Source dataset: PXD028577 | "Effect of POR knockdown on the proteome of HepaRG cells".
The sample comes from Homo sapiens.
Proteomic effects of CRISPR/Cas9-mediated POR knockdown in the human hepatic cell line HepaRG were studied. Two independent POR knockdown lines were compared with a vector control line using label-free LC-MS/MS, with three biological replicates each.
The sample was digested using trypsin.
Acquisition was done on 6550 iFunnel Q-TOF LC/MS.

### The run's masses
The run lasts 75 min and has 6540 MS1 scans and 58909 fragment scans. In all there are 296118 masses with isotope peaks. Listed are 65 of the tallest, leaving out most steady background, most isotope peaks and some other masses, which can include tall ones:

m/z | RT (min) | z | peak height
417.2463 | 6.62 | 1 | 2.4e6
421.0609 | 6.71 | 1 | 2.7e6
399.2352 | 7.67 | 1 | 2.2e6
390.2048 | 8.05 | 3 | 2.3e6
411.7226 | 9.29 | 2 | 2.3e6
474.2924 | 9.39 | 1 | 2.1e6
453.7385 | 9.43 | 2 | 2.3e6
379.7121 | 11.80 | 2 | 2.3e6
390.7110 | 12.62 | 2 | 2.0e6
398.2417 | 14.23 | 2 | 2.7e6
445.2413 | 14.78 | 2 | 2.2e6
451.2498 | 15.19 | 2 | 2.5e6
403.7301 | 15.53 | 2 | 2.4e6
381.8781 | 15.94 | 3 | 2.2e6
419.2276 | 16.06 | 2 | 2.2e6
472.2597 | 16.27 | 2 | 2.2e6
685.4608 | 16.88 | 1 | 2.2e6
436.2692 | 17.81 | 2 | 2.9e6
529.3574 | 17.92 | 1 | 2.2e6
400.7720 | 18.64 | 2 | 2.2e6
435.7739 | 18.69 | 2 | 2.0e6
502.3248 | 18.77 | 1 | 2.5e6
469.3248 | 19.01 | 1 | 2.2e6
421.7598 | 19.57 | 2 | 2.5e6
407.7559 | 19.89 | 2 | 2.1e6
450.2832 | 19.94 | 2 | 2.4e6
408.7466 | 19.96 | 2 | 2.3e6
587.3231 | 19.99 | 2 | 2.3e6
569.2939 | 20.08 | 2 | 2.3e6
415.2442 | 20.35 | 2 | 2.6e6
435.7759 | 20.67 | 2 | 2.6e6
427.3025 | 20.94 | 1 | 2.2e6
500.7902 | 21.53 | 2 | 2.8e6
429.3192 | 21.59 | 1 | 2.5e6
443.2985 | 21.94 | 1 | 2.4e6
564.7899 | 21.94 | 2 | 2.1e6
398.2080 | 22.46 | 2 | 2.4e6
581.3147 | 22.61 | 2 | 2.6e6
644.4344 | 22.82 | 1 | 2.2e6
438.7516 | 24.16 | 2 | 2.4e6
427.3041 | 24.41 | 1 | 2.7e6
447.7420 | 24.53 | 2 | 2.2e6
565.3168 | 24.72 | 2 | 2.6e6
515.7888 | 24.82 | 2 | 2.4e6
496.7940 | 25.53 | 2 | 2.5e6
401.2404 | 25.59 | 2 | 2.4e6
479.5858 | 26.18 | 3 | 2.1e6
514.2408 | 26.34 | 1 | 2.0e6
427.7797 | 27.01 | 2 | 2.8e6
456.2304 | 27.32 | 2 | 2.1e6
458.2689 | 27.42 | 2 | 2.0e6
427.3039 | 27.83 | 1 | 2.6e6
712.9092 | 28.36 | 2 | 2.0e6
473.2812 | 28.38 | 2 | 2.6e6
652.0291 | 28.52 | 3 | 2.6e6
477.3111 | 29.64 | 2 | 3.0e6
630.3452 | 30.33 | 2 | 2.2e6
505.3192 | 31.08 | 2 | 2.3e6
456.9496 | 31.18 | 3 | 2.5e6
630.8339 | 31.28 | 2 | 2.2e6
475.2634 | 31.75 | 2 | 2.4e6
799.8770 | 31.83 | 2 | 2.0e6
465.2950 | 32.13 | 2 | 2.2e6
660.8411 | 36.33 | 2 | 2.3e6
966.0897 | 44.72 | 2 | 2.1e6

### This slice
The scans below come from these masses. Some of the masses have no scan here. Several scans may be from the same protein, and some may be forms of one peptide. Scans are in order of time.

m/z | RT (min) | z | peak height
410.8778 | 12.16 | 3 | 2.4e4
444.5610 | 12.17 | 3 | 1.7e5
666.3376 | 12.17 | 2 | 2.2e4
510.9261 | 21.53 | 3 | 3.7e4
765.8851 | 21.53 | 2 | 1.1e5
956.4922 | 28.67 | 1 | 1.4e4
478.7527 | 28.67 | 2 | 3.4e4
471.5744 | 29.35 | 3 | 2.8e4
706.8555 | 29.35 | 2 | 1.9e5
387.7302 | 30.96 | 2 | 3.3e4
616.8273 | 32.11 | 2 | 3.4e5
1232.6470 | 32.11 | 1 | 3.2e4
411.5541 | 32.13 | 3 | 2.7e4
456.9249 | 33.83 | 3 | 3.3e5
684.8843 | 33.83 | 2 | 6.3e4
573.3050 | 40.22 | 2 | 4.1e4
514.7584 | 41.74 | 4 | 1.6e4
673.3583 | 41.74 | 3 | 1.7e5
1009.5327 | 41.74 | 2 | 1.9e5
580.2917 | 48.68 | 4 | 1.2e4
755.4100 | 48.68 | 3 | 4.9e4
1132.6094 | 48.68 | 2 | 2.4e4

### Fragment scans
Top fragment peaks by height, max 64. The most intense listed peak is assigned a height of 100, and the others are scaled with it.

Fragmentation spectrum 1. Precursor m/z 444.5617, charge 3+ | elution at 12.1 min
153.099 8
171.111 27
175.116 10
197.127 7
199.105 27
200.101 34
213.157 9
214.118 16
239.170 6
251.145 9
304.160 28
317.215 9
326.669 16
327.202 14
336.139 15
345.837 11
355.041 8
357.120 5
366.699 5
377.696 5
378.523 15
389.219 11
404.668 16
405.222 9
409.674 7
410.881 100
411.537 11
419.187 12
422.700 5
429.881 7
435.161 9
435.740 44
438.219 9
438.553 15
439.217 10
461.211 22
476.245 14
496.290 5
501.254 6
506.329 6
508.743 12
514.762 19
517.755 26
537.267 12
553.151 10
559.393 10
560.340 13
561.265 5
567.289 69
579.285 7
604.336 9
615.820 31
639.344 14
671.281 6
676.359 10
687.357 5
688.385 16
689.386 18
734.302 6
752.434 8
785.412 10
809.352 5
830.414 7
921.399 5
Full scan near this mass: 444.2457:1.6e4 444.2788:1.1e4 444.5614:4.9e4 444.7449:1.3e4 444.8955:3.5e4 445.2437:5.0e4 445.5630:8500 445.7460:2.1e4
Peak assignments: {"171.111": "a_2", "175.116": "y_1", "199.105": "b_2", "304.160": "y_2", "336.139": "y_5^2+", "404.668": "y_6^2+", "419.187": "y_3", "438.553": "parent-H2O^3+", "461.211": "y_7^2+", "506.329": "b_5-H2O", "508.743": "y_8-H2O^2+", "514.762": "b_9^2+", "517.755": "y_8^2+", "567.289": "y_9^2+", "579.285": "b_10^2+", "615.820": "y_10^2+", "671.281": "y_5", "921.399": "y_7"}
Matches:
1) TPVLLHDHDER [near certain, 99%]

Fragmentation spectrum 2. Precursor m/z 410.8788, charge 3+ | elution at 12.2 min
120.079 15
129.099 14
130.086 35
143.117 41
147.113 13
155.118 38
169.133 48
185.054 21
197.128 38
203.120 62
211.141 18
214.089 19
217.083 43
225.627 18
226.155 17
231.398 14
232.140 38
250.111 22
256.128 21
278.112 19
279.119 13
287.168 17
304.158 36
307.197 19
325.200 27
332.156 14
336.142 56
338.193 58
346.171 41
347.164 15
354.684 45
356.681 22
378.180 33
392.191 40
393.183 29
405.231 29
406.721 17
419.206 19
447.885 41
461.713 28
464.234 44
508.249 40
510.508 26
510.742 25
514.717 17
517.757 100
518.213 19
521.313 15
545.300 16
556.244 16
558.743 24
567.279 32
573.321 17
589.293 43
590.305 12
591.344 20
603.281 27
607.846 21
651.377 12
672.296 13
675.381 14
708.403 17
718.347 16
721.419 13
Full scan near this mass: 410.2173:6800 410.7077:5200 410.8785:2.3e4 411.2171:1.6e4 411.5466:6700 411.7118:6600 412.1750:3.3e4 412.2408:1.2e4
Against scan 1, this peptide measures about 101.05 Da lighter. The two peak together, so the shorter may have broken off the longer in the ion source. Recurring here: that scan's y_2, y_5^2+, y_8^2+ and y_9^2+. Moved by the same mass, divided by the ion's charge: that scan's b_9^2+ to 464.234 (b_8^2+ here).
Peak assignments: {"169.133": "a_2", "197.128": "b_2", "304.158": "y_2", "336.142": "y_5^2+", "338.193": "b_6^2+", "406.721": "b_7^2+", "464.234": "b_8^2+", "517.757": "y_8^2+", "556.244": "y_4", "567.279": "y_9^2+", "675.381": "b_6"}
Matches:
1) PVLLHDHDER [very likely, 95%]

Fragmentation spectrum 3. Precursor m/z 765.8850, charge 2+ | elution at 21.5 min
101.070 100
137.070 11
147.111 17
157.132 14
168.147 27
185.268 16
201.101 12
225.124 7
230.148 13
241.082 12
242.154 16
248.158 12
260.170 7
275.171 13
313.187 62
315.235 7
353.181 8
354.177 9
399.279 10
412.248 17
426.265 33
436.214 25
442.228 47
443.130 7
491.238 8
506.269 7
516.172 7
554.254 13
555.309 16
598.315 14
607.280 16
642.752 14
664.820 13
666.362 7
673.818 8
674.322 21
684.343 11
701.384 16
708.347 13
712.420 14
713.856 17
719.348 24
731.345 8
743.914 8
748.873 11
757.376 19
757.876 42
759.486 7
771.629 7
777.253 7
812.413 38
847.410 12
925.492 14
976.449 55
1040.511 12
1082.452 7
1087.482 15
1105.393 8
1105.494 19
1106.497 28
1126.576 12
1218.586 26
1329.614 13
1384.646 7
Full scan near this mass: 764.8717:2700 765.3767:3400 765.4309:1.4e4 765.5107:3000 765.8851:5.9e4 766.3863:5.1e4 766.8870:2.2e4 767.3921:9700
Peak assignments: {"101.070": "imm. Q", "147.111": "y_1", "157.132": "a_2", "230.148": "y_2-H2O", "248.158": "y_2", "313.187": "b_3", "426.265": "b_4", "442.228": "int. AQLE", "491.238": "y_4", "555.309": "b_5", "664.820": "y_11-H2O^2+", "673.818": "y_11^2+", "684.343": "b_6", "719.348": "y_6", "757.376": "parent-NH3^2+", "812.413": "b_7", "847.410": "y_7", "925.492": "b_8", "976.449": "y_8", "1040.511": "b_9", "1087.482": "y_9-H2O", "1105.494": "y_9", "1218.586": "y_10", "1329.614": "y_11-NH3", "1384.646": "b_12"}
Matches:
1) IAQLEEQLDNETK [near certain, 99%]

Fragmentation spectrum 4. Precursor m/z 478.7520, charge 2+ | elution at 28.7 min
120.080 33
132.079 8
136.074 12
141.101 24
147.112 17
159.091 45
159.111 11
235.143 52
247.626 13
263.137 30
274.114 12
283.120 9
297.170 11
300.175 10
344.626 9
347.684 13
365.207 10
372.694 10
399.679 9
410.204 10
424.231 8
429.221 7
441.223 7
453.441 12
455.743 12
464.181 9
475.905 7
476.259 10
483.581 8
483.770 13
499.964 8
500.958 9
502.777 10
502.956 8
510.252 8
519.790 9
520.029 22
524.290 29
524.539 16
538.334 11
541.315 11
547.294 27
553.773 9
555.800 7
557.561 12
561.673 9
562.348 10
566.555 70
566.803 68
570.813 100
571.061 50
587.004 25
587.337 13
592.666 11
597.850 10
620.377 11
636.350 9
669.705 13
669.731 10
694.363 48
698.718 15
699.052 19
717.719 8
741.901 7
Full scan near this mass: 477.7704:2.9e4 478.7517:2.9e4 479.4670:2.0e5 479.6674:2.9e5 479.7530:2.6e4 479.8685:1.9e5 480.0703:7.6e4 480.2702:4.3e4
Peak assignments: {"120.080": "imm. F", "136.074": "imm. Y", "235.143": "a_2", "263.137": "b_2", "347.684": "y_6^2+", "410.204": "b_3", "429.221": "y_7^2+", "476.259": "y_4", "547.294": "y_5", "694.363": "y_6"}
Matches:
1) VYFAGFPR [near certain, 98%]

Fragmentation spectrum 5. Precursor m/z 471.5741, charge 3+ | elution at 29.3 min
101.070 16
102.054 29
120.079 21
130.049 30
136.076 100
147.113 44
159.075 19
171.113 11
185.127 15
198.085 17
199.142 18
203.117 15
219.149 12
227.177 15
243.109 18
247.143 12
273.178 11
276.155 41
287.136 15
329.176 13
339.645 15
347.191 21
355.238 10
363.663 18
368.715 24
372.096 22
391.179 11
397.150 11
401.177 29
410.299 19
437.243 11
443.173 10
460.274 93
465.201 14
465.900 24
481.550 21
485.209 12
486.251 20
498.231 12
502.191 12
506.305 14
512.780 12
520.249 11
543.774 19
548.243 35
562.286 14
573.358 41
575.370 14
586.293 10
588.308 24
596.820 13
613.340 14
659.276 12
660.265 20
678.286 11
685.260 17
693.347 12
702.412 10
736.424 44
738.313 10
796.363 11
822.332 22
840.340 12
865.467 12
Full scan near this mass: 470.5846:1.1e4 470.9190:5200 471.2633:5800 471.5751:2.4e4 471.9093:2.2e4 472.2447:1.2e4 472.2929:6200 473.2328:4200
Peak assignments: {"102.054": "imm. E", "120.079": "imm. F", "136.076": "imm. Y", "147.113": "y_1", "159.075": "b_2", "185.127": "int. IA", "198.085": "b_3-H2O", "227.177": "int. II", "243.109": "int. GAN", "276.155": "y_2", "287.136": "b_4", "329.176": "y_3-H2O", "347.191": "y_3", "368.715": "y_6^2+", "401.177": "b_5", "460.274": "y_4", "465.900": "parent-NH3^3+", "520.249": "a_6", "548.243": "b_6", "573.358": "y_5", "659.276": "b_7-H2O", "660.265": "b_7-NH3", "736.424": "y_6", "822.332": "b_8-H2O", "840.340": "b_8", "865.467": "y_7"}
Matches:
1) ASGANFEYIIAEK [near certain, 99%]

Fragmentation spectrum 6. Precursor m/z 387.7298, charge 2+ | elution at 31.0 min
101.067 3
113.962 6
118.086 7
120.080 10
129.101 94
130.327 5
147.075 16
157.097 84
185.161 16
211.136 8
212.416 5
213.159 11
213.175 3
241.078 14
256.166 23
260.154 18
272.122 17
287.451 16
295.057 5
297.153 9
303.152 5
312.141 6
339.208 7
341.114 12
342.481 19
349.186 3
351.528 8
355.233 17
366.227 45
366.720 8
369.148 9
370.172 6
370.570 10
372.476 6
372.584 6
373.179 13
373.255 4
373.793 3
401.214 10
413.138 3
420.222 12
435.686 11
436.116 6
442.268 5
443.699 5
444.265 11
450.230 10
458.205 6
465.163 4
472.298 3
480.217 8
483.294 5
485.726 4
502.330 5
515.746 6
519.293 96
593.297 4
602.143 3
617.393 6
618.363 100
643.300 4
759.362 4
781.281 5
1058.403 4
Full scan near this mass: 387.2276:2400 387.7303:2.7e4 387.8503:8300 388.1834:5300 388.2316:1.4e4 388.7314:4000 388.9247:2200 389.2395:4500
Peak assignments: {"129.101": "a_1", "157.097": "b_1", "256.166": "b_2", "260.154": "y_5^2+", "349.186": "y_3", "355.233": "b_3", "420.222": "y_4", "519.293": "y_5", "618.363": "y_6"}
Matches:
1) (carb)-IVVAMAK [likely, 80%]

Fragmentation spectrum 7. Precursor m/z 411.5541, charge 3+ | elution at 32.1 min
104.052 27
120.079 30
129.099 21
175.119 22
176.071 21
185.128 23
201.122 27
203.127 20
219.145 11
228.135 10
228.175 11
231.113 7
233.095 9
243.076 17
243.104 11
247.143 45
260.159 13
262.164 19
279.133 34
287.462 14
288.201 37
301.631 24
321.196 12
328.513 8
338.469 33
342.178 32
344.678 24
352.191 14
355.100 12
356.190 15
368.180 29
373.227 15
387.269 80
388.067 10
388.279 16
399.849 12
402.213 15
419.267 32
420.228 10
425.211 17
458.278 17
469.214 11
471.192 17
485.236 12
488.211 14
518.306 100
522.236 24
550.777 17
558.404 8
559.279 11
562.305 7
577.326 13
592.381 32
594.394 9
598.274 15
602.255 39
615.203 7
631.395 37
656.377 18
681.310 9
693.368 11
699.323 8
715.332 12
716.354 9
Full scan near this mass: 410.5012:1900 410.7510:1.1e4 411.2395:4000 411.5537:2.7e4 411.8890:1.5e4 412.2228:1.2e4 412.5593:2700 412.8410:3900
Peak assignments: {"104.052": "imm. M", "175.119": "y_1", "233.095": "a_2", "243.076": "b_2-H2O", "288.201": "y_2", "342.178": "int. VQN", "356.190": "int. QNL", "373.227": "y_6^2+", "387.269": "y_3", "471.192": "b_4-NH3", "488.211": "b_4", "518.306": "y_4", "602.255": "b_5", "631.395": "y_5", "715.332": "b_6"}
Matches:
1) EMVQNLMVLR [near certain, 99%]

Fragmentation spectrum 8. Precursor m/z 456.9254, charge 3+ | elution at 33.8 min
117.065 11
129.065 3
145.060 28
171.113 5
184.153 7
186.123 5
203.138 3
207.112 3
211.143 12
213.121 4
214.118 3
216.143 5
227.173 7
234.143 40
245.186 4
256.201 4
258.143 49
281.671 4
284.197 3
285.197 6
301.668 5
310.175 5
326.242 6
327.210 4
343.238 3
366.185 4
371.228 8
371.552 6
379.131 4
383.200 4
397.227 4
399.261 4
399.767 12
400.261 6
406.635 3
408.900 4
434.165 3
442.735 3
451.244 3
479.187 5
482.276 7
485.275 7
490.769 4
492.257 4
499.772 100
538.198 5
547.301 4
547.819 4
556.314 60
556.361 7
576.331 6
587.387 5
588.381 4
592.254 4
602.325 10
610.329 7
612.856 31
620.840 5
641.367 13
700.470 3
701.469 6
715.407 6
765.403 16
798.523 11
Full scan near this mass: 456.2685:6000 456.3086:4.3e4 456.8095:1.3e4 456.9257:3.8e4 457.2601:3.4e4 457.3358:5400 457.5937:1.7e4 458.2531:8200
Peak assignments: {"117.065": "a_2", "145.060": "b_2", "171.113": "int. GL", "211.143": "int. LP", "227.173": "int. LL", "234.143": "y_2", "258.143": "b_3", "284.197": "int. GLL", "301.668": "y_5^2+", "371.228": "b_4", "442.735": "y_7-NH3^2+", "451.244": "y_7^2+", "490.769": "y_8-H2O^2+", "499.772": "y_8^2+", "556.314": "y_9^2+", "602.325": "y_5", "612.856": "y_10^2+", "641.367": "y_11^2+", "715.407": "y_6", "765.403": "int. PWLRPD"}
Matches:
1) SGLLPWLRPDSK [near certain, 99%]

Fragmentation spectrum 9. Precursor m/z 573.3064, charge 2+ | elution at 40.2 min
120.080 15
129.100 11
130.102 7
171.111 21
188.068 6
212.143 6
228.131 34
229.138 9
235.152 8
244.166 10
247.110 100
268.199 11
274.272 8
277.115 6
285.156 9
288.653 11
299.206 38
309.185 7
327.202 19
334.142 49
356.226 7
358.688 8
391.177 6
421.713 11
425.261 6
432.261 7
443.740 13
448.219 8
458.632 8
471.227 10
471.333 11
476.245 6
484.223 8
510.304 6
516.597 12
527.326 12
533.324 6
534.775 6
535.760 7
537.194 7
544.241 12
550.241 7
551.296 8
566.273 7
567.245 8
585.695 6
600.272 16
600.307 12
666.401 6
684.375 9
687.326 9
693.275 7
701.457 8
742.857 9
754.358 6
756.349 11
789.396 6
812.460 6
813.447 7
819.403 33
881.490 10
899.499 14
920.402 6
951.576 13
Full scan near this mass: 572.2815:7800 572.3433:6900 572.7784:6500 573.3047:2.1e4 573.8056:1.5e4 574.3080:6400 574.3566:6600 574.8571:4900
Peak assignments: {"120.080": "imm. F", "171.111": "b_2", "228.131": "b_3", "247.110": "y_2", "299.206": "a_4", "327.202": "b_4", "334.142": "y_3", "812.460": "b_9", "819.403": "y_8", "881.490": "b_10-H2O", "899.499": "b_10"}
Matches:
1) AVGVPALGFSPM [toss-up, 60%]

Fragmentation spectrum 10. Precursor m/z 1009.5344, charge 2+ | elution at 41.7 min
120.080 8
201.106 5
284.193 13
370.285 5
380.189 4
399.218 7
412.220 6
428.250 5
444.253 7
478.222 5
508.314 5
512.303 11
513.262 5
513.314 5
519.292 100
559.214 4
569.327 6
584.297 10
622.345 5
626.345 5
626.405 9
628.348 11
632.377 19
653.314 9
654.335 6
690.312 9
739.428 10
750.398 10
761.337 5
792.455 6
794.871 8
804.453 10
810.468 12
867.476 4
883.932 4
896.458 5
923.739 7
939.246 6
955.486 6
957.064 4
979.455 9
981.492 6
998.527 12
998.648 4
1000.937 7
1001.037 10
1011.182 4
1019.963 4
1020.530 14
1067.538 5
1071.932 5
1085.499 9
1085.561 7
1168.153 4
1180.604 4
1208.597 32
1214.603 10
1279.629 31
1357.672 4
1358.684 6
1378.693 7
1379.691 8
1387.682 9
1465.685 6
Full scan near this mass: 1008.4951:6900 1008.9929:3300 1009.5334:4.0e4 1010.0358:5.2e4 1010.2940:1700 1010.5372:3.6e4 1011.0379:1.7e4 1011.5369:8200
Peak assignments: {"120.080": "imm. F", "284.193": "b_3", "512.303": "b_5", "519.292": "y_5", "622.345": "b_6-H2O", "632.377": "y_6", "739.428": "b_7", "792.455": "b_8-H2O", "804.453": "y_8", "810.468": "b_8", "867.476": "b_9", "896.458": "y_18^2+", "981.492": "b_10-NH3", "998.527": "b_10", "1001.037": "parent-NH3^2+", "1020.530": "y_10", "1067.538": "b_11-H2O", "1085.561": "b_11", "1208.597": "y_12", "1214.603": "b_12", "1279.629": "y_13", "1378.693": "y_14", "1379.691": "y_14 isotope"}
Matches:
1) IIGLDQVAGMSETALPGAFK [near certain, 99%]

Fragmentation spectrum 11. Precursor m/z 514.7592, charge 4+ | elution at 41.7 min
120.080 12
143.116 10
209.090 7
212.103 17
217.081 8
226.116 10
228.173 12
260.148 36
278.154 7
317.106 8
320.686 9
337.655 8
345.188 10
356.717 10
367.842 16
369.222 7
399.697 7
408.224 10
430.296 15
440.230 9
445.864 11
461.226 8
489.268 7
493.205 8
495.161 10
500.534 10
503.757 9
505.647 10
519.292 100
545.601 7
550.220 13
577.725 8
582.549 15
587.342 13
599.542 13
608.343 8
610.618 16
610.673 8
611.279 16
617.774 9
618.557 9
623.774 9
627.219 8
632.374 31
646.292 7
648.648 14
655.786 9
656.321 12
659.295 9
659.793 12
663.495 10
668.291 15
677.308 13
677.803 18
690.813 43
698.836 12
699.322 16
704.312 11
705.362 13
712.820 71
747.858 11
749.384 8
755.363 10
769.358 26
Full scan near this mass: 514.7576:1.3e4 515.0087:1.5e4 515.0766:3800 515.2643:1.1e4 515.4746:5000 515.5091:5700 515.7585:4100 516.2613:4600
Peak assignments: {"120.080": "imm. F", "226.116": "int. PGA", "260.148": "y_5^2+", "519.292": "y_5", "623.774": "y_12^2+", "632.374": "y_6", "659.295": "y_13^2+", "659.793": "y_13^2+ isotope"}
Matches:
1) IIGLDQVAGMSETALPGAFK with a potassium ion in place of a proton (+37.956 Da) (unlocalised) [toss-up, 40%]

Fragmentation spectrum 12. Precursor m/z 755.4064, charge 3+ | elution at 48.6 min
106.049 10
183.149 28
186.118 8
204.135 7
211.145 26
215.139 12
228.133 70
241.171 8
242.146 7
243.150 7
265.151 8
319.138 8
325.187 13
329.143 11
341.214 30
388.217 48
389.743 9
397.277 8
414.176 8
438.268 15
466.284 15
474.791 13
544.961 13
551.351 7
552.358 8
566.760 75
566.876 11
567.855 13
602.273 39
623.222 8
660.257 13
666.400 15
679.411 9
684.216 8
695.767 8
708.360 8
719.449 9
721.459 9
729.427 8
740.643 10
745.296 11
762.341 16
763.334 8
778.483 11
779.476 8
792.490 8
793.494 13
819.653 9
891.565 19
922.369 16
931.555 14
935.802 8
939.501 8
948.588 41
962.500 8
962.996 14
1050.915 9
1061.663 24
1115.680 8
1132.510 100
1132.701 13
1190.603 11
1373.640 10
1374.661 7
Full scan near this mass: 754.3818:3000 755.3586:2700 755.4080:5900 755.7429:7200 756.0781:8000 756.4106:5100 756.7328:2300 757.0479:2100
Peak assignments: {"183.149": "int. LP-CO", "204.135": "y_2", "211.145": "int. LP", "228.133": "b_2", "325.187": "int. NLP", "341.214": "b_3", "388.217": "y_4", "397.277": "int. IIGL", "438.268": "b_4", "551.351": "b_5", "566.760": "y_10^2+", "602.273": "y_11^2+", "745.296": "int. PLC(cam)ENM", "762.341": "y_7", "778.483": "b_7", "891.565": "b_8", "922.369": "y_8", "931.555": "b_9-NH3", "948.588": "b_9", "962.500": "y_18^2+", "962.996": "y_18^2+ isotope", "1061.663": "b_10", "1115.680": "b_11-NH3", "1132.510": "y_10", "1132.701": "b_11", "1373.640": "y_13"}
Matches:
1) LNLPINIIGLAPLC(cam)ENMPSGK [near certain, 99%]

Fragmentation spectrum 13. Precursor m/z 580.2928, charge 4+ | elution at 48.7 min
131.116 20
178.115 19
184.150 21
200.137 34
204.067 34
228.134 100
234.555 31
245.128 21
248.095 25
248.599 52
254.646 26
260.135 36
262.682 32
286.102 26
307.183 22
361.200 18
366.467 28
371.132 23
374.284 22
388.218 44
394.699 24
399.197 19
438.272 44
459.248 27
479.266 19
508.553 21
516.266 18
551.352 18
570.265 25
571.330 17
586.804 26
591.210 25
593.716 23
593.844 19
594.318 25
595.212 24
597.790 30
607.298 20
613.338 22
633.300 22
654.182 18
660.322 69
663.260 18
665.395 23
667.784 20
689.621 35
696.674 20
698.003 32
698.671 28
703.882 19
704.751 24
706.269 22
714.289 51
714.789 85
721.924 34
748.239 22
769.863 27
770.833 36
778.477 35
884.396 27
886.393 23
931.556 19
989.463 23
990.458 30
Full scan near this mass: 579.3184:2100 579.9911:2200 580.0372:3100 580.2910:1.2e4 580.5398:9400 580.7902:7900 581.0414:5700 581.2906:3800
Peak assignments: {"200.137": "a_2", "228.134": "b_2", "388.218": "y_4", "438.272": "b_4", "551.352": "b_5", "593.716": "y_10^2+", "665.395": "b_6", "714.289": "y_13^2+", "714.789": "y_13^2+ isotope", "770.833": "y_14^2+", "778.477": "b_7", "884.396": "y_16^2+", "931.556": "b_9-NH3", "989.463": "y_18^2+"}
Matches:
1) LNLPINIIGLAPLC(cam)ENM(ox)PSGK with a calcium ion in place of two protons (+37.947 Da) (unlocalised) [long shot, 35%]

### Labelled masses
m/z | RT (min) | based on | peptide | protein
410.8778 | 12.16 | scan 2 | PVLLHDHDER | ACY1
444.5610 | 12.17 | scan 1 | TPVLLHDHDER | ACY1
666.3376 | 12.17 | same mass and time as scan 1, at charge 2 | TPVLLHDHDER | ACY1
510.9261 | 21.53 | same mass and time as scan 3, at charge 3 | IAQLEEQLDNETK | MYH9
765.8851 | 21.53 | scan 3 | IAQLEEQLDNETK | MYH9
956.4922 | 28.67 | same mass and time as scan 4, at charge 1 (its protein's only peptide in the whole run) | VYFAGFPR | PROS1 (rests on one peptide)
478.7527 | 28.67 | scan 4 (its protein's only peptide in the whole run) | VYFAGFPR | PROS1 (rests on one peptide)
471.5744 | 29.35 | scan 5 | ASGANFEYIIAEK | ECHS1
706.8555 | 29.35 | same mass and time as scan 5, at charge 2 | ASGANFEYIIAEK | ECHS1
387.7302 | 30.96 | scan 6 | (carb)-IVVAMAK (uncertain) | ECHS1, if the peptide is right
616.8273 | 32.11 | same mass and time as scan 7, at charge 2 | EMVQNLMVLR | G6PD
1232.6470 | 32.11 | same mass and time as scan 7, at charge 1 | EMVQNLMVLR | G6PD
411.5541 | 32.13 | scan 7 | EMVQNLMVLR | G6PD
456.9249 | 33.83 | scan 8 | SGLLPWLRPDSK | MAT1A
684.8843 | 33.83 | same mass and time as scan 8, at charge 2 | SGLLPWLRPDSK | MAT1A
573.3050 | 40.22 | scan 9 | AVGVPALGFSPM (uncertain) | ACY1, if the peptide is right
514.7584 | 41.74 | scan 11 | IIGLDQVAGMSETALPGAFK with a potassium ion in place of a proton (+37.956 Da) (unlocalised) (only a guess) | MYH9, if the peptide is right
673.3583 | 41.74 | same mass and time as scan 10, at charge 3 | IIGLDQVAGMSETALPGAFK | MYH9
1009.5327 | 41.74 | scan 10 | IIGLDQVAGMSETALPGAFK | MYH9
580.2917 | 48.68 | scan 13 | LNLPINIIGLAPLC(cam)ENM(ox)PSGK with a calcium ion in place of two protons (+37.947 Da) (unlocalised) (only a guess) | LAP3, if the peptide is right
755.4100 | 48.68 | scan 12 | LNLPINIIGLAPLC(cam)ENMPSGK | LAP3
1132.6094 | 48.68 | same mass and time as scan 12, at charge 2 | LNLPINIIGLAPLC(cam)ENMPSGK | LAP3

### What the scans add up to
- Scans 1 and 2: 2 peptides of Aminoacylase-1 (ACY1, Q03154). These scans cover residues 368-378 of its 408 residues. Scan 9 may belong here too.
- Scans 3 and 10: 2 peptides of Myosin-9 (MYH9, P35579). These scans cover residues 618-637 and 1816-1828 of its 1960 residues. Scan 11 may belong here too.